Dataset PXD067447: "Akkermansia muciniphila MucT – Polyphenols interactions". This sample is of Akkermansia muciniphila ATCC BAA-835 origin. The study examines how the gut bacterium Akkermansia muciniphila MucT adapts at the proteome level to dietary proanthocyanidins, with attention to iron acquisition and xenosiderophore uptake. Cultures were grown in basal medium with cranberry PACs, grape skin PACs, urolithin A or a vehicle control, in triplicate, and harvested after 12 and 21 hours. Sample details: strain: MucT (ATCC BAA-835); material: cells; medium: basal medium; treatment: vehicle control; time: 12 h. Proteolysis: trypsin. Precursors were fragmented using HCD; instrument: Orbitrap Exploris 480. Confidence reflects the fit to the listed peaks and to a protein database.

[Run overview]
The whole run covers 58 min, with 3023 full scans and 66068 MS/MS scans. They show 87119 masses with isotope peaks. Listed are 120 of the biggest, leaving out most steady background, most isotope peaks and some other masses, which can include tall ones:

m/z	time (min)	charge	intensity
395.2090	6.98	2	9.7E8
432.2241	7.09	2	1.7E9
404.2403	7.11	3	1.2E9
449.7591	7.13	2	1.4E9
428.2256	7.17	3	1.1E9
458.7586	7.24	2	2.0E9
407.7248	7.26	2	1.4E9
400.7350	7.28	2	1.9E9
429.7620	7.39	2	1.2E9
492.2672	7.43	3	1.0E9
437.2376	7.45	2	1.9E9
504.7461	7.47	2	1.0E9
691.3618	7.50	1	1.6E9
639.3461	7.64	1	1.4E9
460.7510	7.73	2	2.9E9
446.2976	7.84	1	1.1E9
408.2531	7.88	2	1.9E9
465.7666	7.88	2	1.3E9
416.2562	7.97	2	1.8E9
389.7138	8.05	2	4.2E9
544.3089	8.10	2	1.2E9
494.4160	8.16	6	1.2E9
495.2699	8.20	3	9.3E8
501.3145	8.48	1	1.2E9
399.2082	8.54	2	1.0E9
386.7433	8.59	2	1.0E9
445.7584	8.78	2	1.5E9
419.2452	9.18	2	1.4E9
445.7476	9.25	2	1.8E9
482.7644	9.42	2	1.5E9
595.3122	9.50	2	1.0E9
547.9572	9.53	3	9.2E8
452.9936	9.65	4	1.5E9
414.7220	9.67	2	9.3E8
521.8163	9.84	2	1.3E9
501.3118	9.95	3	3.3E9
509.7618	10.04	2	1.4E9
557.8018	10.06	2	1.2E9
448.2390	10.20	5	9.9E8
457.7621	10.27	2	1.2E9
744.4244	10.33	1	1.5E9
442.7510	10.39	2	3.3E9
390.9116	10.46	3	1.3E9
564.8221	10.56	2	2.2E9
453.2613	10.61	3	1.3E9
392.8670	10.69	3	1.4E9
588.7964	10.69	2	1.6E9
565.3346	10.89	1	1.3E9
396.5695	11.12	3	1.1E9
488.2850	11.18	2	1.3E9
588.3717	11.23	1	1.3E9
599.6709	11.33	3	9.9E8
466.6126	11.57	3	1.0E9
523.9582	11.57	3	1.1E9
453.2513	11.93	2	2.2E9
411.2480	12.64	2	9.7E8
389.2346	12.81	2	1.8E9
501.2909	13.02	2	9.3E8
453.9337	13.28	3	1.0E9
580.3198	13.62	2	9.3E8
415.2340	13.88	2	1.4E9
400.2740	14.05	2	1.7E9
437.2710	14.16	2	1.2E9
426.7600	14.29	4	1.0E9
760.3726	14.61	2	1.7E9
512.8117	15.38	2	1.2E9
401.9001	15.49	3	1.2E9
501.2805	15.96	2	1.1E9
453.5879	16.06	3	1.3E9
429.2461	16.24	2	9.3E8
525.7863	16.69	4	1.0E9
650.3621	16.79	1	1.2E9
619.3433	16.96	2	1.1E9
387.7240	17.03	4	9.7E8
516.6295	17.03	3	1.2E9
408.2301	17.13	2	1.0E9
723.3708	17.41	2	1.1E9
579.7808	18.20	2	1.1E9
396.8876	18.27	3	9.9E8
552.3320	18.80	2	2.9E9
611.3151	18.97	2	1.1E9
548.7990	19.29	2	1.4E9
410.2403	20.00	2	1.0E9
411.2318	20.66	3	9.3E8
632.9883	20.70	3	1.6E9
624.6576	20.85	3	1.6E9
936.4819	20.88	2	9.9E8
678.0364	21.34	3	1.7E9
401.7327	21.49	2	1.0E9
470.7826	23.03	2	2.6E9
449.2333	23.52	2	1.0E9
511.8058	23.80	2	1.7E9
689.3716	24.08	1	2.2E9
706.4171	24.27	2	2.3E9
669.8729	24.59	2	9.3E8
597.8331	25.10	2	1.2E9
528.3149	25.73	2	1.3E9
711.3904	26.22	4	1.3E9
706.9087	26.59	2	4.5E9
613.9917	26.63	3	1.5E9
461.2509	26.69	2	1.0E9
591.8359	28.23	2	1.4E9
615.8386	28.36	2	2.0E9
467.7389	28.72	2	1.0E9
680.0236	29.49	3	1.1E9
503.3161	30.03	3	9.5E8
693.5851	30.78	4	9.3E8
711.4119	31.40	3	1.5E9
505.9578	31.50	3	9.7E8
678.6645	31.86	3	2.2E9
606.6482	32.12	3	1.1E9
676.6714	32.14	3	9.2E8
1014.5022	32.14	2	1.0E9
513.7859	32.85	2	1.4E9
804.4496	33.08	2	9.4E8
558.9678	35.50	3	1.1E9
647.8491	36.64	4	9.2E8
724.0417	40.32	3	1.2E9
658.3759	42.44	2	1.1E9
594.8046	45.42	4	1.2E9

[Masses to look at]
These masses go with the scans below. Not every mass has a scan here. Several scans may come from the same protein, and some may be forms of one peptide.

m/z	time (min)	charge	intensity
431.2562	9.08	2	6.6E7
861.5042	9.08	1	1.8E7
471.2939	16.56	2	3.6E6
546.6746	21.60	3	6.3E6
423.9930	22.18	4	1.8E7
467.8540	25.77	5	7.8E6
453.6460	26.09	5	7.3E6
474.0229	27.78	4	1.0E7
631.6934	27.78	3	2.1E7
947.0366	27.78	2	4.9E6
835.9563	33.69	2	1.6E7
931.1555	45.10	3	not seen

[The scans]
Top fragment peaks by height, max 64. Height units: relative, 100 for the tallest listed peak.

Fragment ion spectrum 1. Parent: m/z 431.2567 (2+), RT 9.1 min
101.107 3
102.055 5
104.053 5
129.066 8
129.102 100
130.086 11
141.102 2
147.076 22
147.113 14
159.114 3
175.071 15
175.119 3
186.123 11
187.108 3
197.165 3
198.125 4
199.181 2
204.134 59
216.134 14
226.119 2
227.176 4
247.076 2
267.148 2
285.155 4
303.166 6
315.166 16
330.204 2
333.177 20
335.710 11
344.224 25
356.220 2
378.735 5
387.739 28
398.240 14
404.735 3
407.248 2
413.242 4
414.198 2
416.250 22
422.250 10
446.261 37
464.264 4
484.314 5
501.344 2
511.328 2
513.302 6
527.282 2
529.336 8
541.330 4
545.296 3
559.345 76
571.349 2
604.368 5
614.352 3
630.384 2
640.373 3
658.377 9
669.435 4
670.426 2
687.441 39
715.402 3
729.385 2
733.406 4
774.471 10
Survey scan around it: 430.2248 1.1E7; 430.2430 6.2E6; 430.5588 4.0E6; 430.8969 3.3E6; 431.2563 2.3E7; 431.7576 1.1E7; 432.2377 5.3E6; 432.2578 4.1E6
Match: SSKLLEGK, probability 0.99
Assigned peaks:
101.107 3 immonium K
102.055 5 immonium E
104.053 5 ?
129.066 8 ?
129.102 100 y1-18
130.086 11 y1-17
141.102 2 ?
147.076 22 a2
147.113 14 y1
159.114 3 ?
175.071 15 b2
175.119 3 ?
186.123 11 y2-18
187.108 3 y2-17
197.165 3 ?
198.125 4 internal-SK-18
199.181 2 internal-LL-28
204.134 59 y2
216.134 14 internal-SK
226.119 2 ?
227.176 4 internal-LL
247.076 2 ?
267.148 2 ?
285.155 4 b3-18
303.166 6 b3
315.166 16 y3-18
330.204 2 ?
333.177 20 y3
335.710 11 y6-17^2
344.224 25 y6^2
356.220 2 internal-LLE
378.735 5 y7-18^2
387.739 28 y7^2
398.240 14 b4-18
404.735 3 ?
407.248 2 ?
413.242 4 internal-LLEG
414.198 2 ?
416.250 22 b4
422.250 10 precursor-18^2
446.261 37 y4
464.264 4 ?
484.314 5 internal-KLLE
501.344 2 ?
511.328 2 b5-18
513.302 6 ?
527.282 2 ?
529.336 8 b5
541.330 4 y5-18
545.296 3 ?
559.345 76 y5
571.349 2 ?
604.368 5 ?
614.352 3 ?
630.384 2 a6
640.373 3 ?
658.377 9 b6
669.435 4 y6-18
670.426 2 ?
687.441 39 y6
715.402 3 b7
729.385 2 ?
733.406 4 ?
774.471 10 y7

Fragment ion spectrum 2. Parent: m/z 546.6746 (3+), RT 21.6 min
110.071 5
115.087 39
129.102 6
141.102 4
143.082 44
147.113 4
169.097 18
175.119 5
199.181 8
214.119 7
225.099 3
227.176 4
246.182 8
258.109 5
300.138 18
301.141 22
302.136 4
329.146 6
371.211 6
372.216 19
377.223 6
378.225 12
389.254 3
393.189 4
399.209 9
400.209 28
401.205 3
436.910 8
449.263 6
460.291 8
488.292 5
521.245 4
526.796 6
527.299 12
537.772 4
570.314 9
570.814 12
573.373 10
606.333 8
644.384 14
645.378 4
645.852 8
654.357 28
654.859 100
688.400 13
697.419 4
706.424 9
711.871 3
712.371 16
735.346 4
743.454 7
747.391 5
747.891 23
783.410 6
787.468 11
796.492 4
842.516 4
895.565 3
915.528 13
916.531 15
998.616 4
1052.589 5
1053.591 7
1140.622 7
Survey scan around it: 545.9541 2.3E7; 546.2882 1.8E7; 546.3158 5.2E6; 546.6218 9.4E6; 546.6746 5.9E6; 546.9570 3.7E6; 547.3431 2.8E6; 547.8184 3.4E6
Match: LLEGKVGVVVGVANKR, probability 0.90
Assigned peaks:
110.071 5 ?
115.087 39 ?
129.102 6 ?
141.102 4 ?
143.082 44 ?
147.113 4 ?
169.097 18 ?
175.119 5 y1
199.181 8 a2
214.119 7 ?
225.099 3 ?
227.176 4 b2
246.182 8 ?
258.109 5 ?
300.138 18 ?
301.141 22 ?
302.136 4 ?
329.146 6 ?
371.211 6 ?
372.216 19 ?
377.223 6 ?
378.225 12 ?
389.254 3 ?
393.189 4 ?
399.209 9 ?
400.209 28 ?
401.205 3 ?
436.910 8 ?
449.263 6 ?
460.291 8 ?
488.292 5 y4
521.245 4 ?
526.796 6 ?
527.299 12 ?
537.772 4 ?
570.314 9 ?
570.814 12 ?
573.373 10 ?
606.333 8 ?
644.384 14 y6
645.378 4 ?
645.852 8 ?
654.357 28 ?
654.859 100 ?
688.400 13 ?
697.419 4 b7
706.424 9 y14^2
711.871 3 ?
712.371 16 ?
735.346 4 ?
743.454 7 y7
747.391 5 ?
747.891 23 ?
783.410 6 ?
787.468 11 ?
796.492 4 b8
842.516 4 y8
895.565 3 b9
915.528 13 ?
916.531 15 ?
998.616 4 y10
1052.589 5 ?
1053.591 7 ?
1140.622 7 ?
Likely interfering peptide: AAADPASHQVDIALTR/3 at m/z 545.95, with b2 143.082, b3 214.119, b4 329.146, y3 389.254, y4 460.291, y5 573.373, y6 688.400, y7 787.468, y8 915.528, y9 1052.589

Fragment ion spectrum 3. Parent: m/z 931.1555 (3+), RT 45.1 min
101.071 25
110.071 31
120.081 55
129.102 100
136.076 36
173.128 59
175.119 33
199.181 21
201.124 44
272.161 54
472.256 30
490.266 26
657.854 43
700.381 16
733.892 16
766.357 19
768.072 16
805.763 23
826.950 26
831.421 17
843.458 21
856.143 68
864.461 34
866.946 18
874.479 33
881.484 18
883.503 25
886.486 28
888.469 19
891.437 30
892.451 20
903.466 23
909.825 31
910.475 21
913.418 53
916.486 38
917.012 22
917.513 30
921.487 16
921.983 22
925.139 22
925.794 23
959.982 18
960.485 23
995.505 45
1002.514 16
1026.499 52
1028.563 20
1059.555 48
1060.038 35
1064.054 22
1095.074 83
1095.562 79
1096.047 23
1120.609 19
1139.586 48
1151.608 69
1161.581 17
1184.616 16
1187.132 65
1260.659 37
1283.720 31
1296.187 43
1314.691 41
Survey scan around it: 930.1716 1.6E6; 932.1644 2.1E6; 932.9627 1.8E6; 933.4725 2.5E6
Match: SIAFAIAKAWHEAGAKLIFNYQGER, probability 0.90
Assigned peaks:
101.071 25 immonium Q
110.071 31 immonium H
120.081 55 immonium F
129.102 100 ?
136.076 36 immonium Y
173.128 59 a2
175.119 33 y1
199.181 21 ?
201.124 44 b2
272.161 54 b3
472.256 30 b5-18
490.266 26 b5
657.854 43 ?
700.381 16 ?
733.892 16 y13^2
766.357 19 y6
768.072 16 ?
805.763 23 ?
826.950 26 b16^2
831.421 17 ?
843.458 21 ?
856.143 68 ?
864.461 34 y23^3
866.946 18 y15^2
874.479 33 b17-18^2
881.484 18 ?
883.503 25 b17^2
886.486 28 ?
888.469 19 ?
891.437 30 ?
892.451 20 ?
903.466 23 ?
909.825 31 ?
910.475 21 ?
913.418 53 y7
916.486 38 ?
917.012 22 ?
917.513 30 ?
921.487 16 ?
921.983 22 ?
925.139 22 ?
925.794 23 ?
959.982 18 y16^2
960.485 23 y16^2+i
995.505 45 y17^2
1002.514 16 ?
1026.499 52 y8
1028.563 20 ?
1059.555 48 y18^2
1060.038 35 ?
1064.054 22 ?
1095.074 83 y19^2
1095.562 79 ?
1096.047 23 ?
1120.609 19 ?
1139.586 48 y9
1151.608 69 y20^2
1161.581 17 ?
1184.616 16 ?
1187.132 65 y21^2
1260.659 37 y22^2
1283.720 31 ?
1296.187 43 y23^2
1314.691 41 ?

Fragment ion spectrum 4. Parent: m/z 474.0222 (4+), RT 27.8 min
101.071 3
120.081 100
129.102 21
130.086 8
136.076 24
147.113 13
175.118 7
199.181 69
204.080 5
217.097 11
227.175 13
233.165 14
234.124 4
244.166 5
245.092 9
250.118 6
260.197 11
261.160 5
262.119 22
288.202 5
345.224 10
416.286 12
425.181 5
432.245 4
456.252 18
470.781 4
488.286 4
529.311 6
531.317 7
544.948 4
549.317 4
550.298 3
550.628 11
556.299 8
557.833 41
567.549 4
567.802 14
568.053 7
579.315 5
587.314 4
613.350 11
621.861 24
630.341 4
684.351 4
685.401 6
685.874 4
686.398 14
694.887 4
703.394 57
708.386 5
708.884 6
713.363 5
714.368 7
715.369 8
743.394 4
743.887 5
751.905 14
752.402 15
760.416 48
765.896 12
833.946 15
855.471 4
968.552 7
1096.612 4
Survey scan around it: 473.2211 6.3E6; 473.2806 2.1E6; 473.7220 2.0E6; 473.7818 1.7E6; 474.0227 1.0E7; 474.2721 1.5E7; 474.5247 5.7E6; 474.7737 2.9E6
Match: LIFNYQGERLKDGVLK, probability 0.99
Assigned peaks:
101.071 3 immonium Q
120.081 100 immonium F
129.102 21 y1-18
130.086 8 y1-17
136.076 24 immonium Y
147.113 13 y1
175.118 7 ?
199.181 69 a2
204.080 5 ?
217.097 11 ?
227.175 13 b2
233.165 14 internal-IF-28
234.124 4 internal-FN-28
244.166 5 ?
245.092 9 ?
250.118 6 ?
260.197 11 y2
261.160 5 internal-IF
262.119 22 internal-FN
288.202 5 ?
345.224 10 ?
416.286 12 y4
425.181 5 internal-FNY
432.245 4 ?
456.252 18 ?
470.781 4 ?
488.286 4 b4
529.311 6 ?
531.317 7 y5
544.948 4 ?
549.317 4 y10-17^2
550.298 3 ?
550.628 11 ?
556.299 8 y14^3
557.833 41 y10^2
567.549 4 ?
567.802 14 ?
568.053 7 ?
579.315 5 ?
587.314 4 ?
613.350 11 y11-17^2
621.861 24 y11^2
630.341 4 ?
684.351 4 ?
685.401 6 ?
685.874 4 ?
686.398 14 ?
694.887 4 y12-17^2
703.394 57 y12^2
708.386 5 ?
708.884 6 ?
713.363 5 ?
714.368 7 ?
715.369 8 ?
743.394 4 ?
743.887 5 ?
751.905 14 y13-17^2
752.402 15 y13-17^2+i
760.416 48 y13^2
765.896 12 ?
833.946 15 y14^2
855.471 4 ?
968.552 7 ?
1096.612 4 ?

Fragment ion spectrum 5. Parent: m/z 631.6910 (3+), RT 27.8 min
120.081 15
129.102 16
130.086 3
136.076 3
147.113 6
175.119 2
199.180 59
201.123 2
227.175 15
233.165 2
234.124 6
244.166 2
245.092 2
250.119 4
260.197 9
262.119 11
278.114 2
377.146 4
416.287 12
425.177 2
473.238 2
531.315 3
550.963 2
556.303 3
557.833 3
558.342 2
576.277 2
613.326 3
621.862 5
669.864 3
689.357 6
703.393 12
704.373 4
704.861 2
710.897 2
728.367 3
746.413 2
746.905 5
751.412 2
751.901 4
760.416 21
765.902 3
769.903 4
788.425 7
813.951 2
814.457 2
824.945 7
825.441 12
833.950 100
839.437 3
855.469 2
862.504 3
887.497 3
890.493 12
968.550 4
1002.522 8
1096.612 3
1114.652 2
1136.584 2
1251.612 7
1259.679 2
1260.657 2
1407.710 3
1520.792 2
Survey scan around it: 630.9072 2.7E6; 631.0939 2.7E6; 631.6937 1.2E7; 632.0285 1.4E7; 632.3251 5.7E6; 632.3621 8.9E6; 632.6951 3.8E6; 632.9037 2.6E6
The same neutral mass as scan 4, at another charge and at about the same time. Shared peaks include that scan's y4, y5, y10^2, y11^2, y12^2, y13^2, y14^2 and y14^3.
Match: LIFNYQGERLKDGVLK, probability 0.99
Assigned peaks:
120.081 15 immonium F
129.102 16 y1-18
130.086 3 y1-17
136.076 3 immonium Y
147.113 6 y1
175.119 2 ?
199.180 59 a2
201.123 2 ?
227.175 15 b2
233.165 2 ?
234.124 6 internal-FN-28
244.166 2 ?
245.092 2 ?
250.119 4 internal-NY-28
260.197 9 y2
262.119 11 internal-FN
278.114 2 internal-NY
377.146 4 ?
416.287 12 y4
425.177 2 ?
473.238 2 ?
531.315 3 y5
550.963 2 ?
556.303 3 y14^3
557.833 3 y10^2
558.342 2 ?
576.277 2 ?
613.326 3 ?
621.862 5 y11^2
669.864 3 ?
689.357 6 ?
703.393 12 y12^2
704.373 4 ?
704.861 2 ?
710.897 2 ?
728.367 3 ?
746.413 2 ?
746.905 5 ?
751.412 2 y13-18^2
751.901 4 y13-17^2
760.416 21 y13^2
765.902 3 ?
769.903 4 ?
788.425 7 ?
813.951 2 ?
814.457 2 ?
824.945 7 y14-18^2
825.441 12 y14-17^2
833.950 100 y14^2
839.437 3 ?
855.469 2 ?
862.504 3 ?
887.497 3 ?
890.493 12 y15^2
968.550 4 ?
1002.522 8 ?
1096.612 3 ?
1114.652 2 y10
1136.584 2 ?
1251.612 7 ?
1259.679 2 ?
1260.657 2 ?
1407.710 3 ?
1520.792 2 ?

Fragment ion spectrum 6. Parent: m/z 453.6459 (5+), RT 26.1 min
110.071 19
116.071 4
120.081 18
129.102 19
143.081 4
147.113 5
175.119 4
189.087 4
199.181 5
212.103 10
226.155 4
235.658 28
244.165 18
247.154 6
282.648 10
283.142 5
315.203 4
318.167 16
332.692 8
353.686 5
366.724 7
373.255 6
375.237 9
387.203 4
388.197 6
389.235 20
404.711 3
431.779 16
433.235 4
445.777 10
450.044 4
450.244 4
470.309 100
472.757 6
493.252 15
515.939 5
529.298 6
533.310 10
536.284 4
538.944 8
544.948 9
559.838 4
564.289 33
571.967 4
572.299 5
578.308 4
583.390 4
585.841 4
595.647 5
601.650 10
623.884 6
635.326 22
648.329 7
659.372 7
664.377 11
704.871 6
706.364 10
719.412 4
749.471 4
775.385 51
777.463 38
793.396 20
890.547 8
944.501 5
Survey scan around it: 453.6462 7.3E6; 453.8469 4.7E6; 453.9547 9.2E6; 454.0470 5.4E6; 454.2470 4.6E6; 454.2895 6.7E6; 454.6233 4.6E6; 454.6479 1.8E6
Match: VRQHTDKVDCLLHSVAFAPK, probability 0.99
Assigned peaks:
110.071 19 immonium H
116.071 4 ?
120.081 18 b2-17^2
129.102 19 y1-18
143.081 4 ?
147.113 5 y1
175.119 4 ?
189.087 4 ?
199.181 5 ?
212.103 10 ?
226.155 4 y2-18
235.658 28 ?
244.165 18 y2
247.154 6 ?
282.648 10 ?
283.142 5 ?
315.203 4 y3
318.167 16 ?
332.692 8 ?
353.686 5 ?
366.724 7 ?
373.255 6 ?
375.237 9 ?
387.203 4 ?
388.197 6 ?
389.235 20 ?
404.711 3 ?
431.779 16 ?
433.235 4 b7^2
445.777 10 ?
450.044 4 precursor-18^5
450.244 4 precursor-17^5
470.309 100 ?
472.757 6 ?
493.252 15 ?
515.939 5 b13^3
529.298 6 ?
533.310 10 y5
536.284 4 ?
538.944 8 ?
544.948 9 b14^3
559.838 4 ?
564.289 33 ?
571.967 4 ?
572.299 5 ?
578.308 4 ?
583.390 4 ?
585.841 4 ?
595.647 5 ?
601.650 10 b16^3
623.884 6 ?
635.326 22 ?
648.329 7 b11^2
659.372 7 ?
664.377 11 ?
704.871 6 b12^2
706.364 10 ?
719.412 4 y7
749.471 4 ?
775.385 51 ?
777.463 38 ?
793.396 20 ?
890.547 8 ?
944.501 5 ?
Likely interfering peptide: LKGHLDLIPVVR/3 at m/z 453.95, with y1 175.119, y3 373.255, y4 470.309, y5 583.390, b6 664.377, b7 777.463, b8 890.547

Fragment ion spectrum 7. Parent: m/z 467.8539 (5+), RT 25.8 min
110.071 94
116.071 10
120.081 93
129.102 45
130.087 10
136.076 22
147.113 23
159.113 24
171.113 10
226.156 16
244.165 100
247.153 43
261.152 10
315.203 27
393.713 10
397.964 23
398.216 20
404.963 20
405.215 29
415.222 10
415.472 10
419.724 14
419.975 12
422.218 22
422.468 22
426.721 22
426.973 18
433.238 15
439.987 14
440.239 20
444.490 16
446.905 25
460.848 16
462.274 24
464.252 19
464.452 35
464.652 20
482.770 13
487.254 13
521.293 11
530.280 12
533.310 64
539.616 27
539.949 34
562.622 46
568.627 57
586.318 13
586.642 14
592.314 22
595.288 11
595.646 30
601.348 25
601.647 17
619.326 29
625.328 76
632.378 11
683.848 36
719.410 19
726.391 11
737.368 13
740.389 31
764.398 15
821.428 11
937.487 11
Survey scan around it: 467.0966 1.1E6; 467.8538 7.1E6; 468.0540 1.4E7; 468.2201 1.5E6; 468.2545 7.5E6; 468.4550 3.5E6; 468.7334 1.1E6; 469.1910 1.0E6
Relative to scan 6, this peptide measures about 71.04 Da heavier. The peaks in common include scan 6's b7^2, y1, y2, y3, y5 and y7. Moved by the same mass, divided by the ion's charge: that scan's b11^2 to 683.848, b12^2 to 740.389, b13^3 to 539.616, b14^3 to 568.627, b16^3 to 625.328.
Match: VRQHTDKVDC[Propionamide]LLHSVAFAPK, probability 0.70
Assigned peaks:
110.071 94 immonium H
116.071 10 ?
120.081 93 b2-17^2
129.102 45 y1-18
130.087 10 y1-17
136.076 22 ?
147.113 23 y1
159.113 24 ?
171.113 10 internal-VA
226.156 16 y2-18
244.165 100 y2
247.153 43 ?
261.152 10 b4^2
315.203 27 y3
393.713 10 ?
397.964 23 ?
398.216 20 ?
404.963 20 ?
405.215 29 internal-SVAF
415.222 10 ?
415.472 10 ?
419.724 14 ?
419.975 12 ?
422.218 22 ?
422.468 22 ?
426.721 22 ?
426.973 18 ?
433.238 15 b7^2
439.987 14 ?
440.239 20 ?
444.490 16 ?
446.905 25 ?
460.848 16 ?
462.274 24 y4
464.252 19 precursor-18^5
464.452 35 precursor-17^5
464.652 20 precursor-17^5+i
482.770 13 b8^2
487.254 13 ?
521.293 11 b4
530.280 12 ?
533.310 64 y5
539.616 27 b13^3
539.949 34 b13^3+i
562.622 46 ?
568.627 57 b14^3
586.318 13 ?
586.642 14 ?
592.314 22 ?
595.288 11 ?
595.646 30 ?
601.348 25 ?
601.647 17 b15^3
619.326 29 ?
625.328 76 b16^3
632.378 11 y6
683.848 36 b11^2
719.410 19 y7
726.391 11 ?
737.368 13 b6
740.389 31 b12^2
764.398 15 ?
821.428 11 ?
937.487 11 b16^2

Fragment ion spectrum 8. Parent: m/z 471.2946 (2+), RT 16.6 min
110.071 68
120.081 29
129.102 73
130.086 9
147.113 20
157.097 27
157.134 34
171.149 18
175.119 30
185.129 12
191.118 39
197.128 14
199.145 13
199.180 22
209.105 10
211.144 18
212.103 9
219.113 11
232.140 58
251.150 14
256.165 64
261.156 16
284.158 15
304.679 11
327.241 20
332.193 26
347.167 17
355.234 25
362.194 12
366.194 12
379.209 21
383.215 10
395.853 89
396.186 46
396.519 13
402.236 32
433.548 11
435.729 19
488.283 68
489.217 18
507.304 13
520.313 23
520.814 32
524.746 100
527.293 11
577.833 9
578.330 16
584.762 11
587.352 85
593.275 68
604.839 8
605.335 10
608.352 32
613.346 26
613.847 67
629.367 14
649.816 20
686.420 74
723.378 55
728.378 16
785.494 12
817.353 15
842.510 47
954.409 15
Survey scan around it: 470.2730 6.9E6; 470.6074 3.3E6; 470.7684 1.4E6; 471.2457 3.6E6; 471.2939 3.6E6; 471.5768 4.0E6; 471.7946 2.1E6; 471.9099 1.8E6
Match: VGVVVGVANK, probability 0.99
Assigned peaks:
110.071 68 ?
120.081 29 ?
129.102 73 a2
130.086 9 y1-17
147.113 20 y1
157.097 27 b2
157.134 34 ?
171.149 18 ?
175.119 30 ?
185.129 12 ?
191.118 39 ?
197.128 14 ?
199.145 13 ?
199.180 22 ?
209.105 10 ?
211.144 18 ?
212.103 9 ?
219.113 11 ?
232.140 58 ?
251.150 14 ?
256.165 64 b3
261.156 16 y2
284.158 15 ?
304.679 11 ?
327.241 20 a4
332.193 26 y3
347.167 17 ?
355.234 25 b4
362.194 12 ?
366.194 12 ?
379.209 21 ?
383.215 10 ?
395.853 89 ?
396.186 46 ?
396.519 13 ?
402.236 32 ?
433.548 11 ?
435.729 19 ?
488.283 68 y5
489.217 18 ?
507.304 13 ?
520.313 23 ?
520.814 32 ?
524.746 100 ?
527.293 11 ?
577.833 9 ?
578.330 16 ?
584.762 11 ?
587.352 85 y6
593.275 68 ?
604.839 8 ?
605.335 10 ?
608.352 32 ?
613.346 26 ?
613.847 67 ?
629.367 14 ?
649.816 20 ?
686.420 74 y7
723.378 55 ?
728.378 16 ?
785.494 12 y8
817.353 15 ?
842.510 47 y9
954.409 15 ?

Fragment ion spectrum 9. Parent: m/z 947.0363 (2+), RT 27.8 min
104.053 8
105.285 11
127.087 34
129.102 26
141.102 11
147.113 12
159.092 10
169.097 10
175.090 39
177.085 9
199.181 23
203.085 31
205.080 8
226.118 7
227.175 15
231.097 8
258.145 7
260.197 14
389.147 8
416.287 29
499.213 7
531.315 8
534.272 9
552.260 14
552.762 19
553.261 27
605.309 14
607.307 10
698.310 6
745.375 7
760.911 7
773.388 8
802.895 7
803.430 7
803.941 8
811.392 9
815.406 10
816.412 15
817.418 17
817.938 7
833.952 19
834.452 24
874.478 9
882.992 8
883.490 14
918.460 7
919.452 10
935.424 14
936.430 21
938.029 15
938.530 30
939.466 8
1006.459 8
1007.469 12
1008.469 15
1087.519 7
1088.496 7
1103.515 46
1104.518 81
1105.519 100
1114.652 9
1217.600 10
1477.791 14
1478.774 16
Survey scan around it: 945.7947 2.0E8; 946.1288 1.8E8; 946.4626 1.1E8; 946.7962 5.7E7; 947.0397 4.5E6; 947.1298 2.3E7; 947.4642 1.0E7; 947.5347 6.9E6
The same neutral mass as scan 4, in a different charge state and at about the same time. Shared peaks include scan 4's b2, y1, y2, y4, y5 and y14^2.
Match: LIFNYQGERLKDGVLK, probability 0.90
Assigned peaks:
104.053 8 ?
105.285 11 ?
127.087 34 ?
129.102 26 y1-18
141.102 11 ?
147.113 12 y1
159.092 10 ?
169.097 10 ?
175.090 39 ?
177.085 9 ?
199.181 23 a2
203.085 31 ?
205.080 8 ?
226.118 7 ?
227.175 15 b2
231.097 8 ?
258.145 7 ?
260.197 14 y2
389.147 8 ?
416.287 29 y4
499.213 7 ?
531.315 8 y5
534.272 9 ?
552.260 14 ?
552.762 19 ?
553.261 27 ?
605.309 14 ?
607.307 10 ?
698.310 6 ?
745.375 7 ?
760.911 7 ?
773.388 8 ?
802.895 7 ?
803.430 7 ?
803.941 8 ?
811.392 9 ?
815.406 10 ?
816.412 15 ?
817.418 17 ?
817.938 7 ?
833.952 19 y14^2
834.452 24 y14^2+i
874.478 9 ?
882.992 8 ?
883.490 14 ?
918.460 7 ?
919.452 10 ?
935.424 14 ?
936.430 21 ?
938.029 15 precursor-18^2
938.530 30 precursor-17^2
939.466 8 ?
1006.459 8 ?
1007.469 12 ?
1008.469 15 ?
1087.519 7 ?
1088.496 7 ?
1103.515 46 ?
1104.518 81 ?
1105.519 100 ?
1114.652 9 y10
1217.600 10 ?
1477.791 14 b12
1478.774 16 ?
Likely interfering peptide: AMADANKIKWQTEMLPAGGTDAGAMQK/3 at m/z 945.46, with b2 203.085, b4 389.147, y5 534.272, y6 605.309, b8 815.406, y10 935.424, y11 1006.459, y12 1103.515

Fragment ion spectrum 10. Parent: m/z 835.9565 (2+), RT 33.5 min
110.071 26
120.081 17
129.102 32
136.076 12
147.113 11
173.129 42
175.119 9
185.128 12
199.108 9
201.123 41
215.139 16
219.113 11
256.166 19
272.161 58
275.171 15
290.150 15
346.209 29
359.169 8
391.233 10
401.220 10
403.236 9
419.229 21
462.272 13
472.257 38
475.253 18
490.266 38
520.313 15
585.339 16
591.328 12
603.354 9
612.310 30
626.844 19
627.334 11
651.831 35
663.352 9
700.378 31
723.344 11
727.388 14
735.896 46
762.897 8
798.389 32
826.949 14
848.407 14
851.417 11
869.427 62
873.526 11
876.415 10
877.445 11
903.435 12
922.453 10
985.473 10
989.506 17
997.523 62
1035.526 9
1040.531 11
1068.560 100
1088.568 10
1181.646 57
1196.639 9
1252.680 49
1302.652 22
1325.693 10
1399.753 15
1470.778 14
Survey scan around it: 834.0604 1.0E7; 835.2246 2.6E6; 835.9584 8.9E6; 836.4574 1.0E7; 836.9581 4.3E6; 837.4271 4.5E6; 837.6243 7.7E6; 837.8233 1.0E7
Relative to scan 3, this peptide measures about 1120.55 Da lighter. The peaks in common include that scan's b2, b3 and b5. Shifted by that mass, divided by the ion's charge: that scan's y20^2 to 591.328 (y11^2 here), y21^2 to 626.844 (y12^2 here), y22^2 to 700.378 (y13^2 here), y23^2 to 735.896 (y14^2 here).
Match: SIAFAIAKAWHEAGAK, probability 0.99
Assigned peaks:
110.071 26 immonium H
120.081 17 immonium F
129.102 32 y1-18
136.076 12 ?
147.113 11 y1
173.129 42 a2
175.119 9 ?
185.128 12 internal-IA
199.108 9 ?
201.123 41 b2
215.139 16 ?
219.113 11 internal-AF
256.166 19 internal-AIA
272.161 58 b3
275.171 15 y3
290.150 15 internal-AFA
346.209 29 y4
359.169 8 ?
391.233 10 a4
401.220 10 b4-18
403.236 9 internal-IAFA
419.229 21 b4
462.272 13 a5
472.257 38 b5-18
475.253 18 y5
490.266 38 b5
520.313 15 ?
585.339 16 b6-18
591.328 12 y11^2
603.354 9 b6
612.310 30 y6
626.844 19 y12^2
627.334 11 ?
651.831 35 ?
663.352 9 b12^2
700.378 31 y13^2
723.344 11 ?
727.388 14 b14^2
735.896 46 y14^2
762.897 8 b15^2
798.389 32 y7
826.949 14 precursor-18^2
848.407 14 ?
851.417 11 y8-18
869.427 62 y8
873.526 11 b9
876.415 10 ?
877.445 11 ?
903.435 12 ?
922.453 10 ?
985.473 10 ?
989.506 17 ?
997.523 62 y9
1035.526 9 ?
1040.531 11 ?
1068.560 100 y10
1088.568 10 ?
1181.646 57 y11
1196.639 9 ?
1252.680 49 y12
1302.652 22 ?
1325.693 10 b12
1399.753 15 y13
1470.778 14 y14

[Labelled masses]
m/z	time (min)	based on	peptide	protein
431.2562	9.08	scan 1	SSKLLEGK	Enoyl-[acyl-carrier-protein] reductase [NADH] (B2UM18)
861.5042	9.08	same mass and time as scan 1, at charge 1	SSKLLEGK	Enoyl-[acyl-carrier-protein] reductase [NADH] (B2UM18)
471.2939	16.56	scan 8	VGVVVGVANK	Enoyl-[acyl-carrier-protein] reductase [NADH] (B2UM18)
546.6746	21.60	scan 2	LLEGKVGVVVGVANKR	Enoyl-[acyl-carrier-protein] reductase [NADH] (B2UM18)
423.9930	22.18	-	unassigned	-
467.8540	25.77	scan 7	VRQHTDKVDC[Propionamide]LLHSVAFAPK (uncertain)	Enoyl-[acyl-carrier-protein] reductase [NADH] (B2UM18), if the peptide is right
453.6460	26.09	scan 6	VRQHTDKVDCLLHSVAFAPK	Enoyl-[acyl-carrier-protein] reductase [NADH] (B2UM18)
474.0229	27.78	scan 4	LIFNYQGERLKDGVLK	Enoyl-[acyl-carrier-protein] reductase [NADH] (B2UM18)
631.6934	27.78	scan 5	LIFNYQGERLKDGVLK	Enoyl-[acyl-carrier-protein] reductase [NADH] (B2UM18)
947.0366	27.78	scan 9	LIFNYQGERLKDGVLK	Enoyl-[acyl-carrier-protein] reductase [NADH] (B2UM18)
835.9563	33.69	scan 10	SIAFAIAKAWHEAGAK	Enoyl-[acyl-carrier-protein] reductase [NADH] (B2UM18)
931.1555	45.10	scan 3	SIAFAIAKAWHEAGAKLIFNYQGER	Enoyl-[acyl-carrier-protein] reductase [NADH] (B2UM18)

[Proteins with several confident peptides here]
- Scans 1, 2, 3, 4, 5, 6, 8, 9 and 10: 7 peptides of Enoyl-[acyl-carrier-protein] reductase [NADH] (Amuc_1642, B2UM18). These scans cover residues 2-52 and 82-101 of its 260 residues. Scan 7 may belong here too.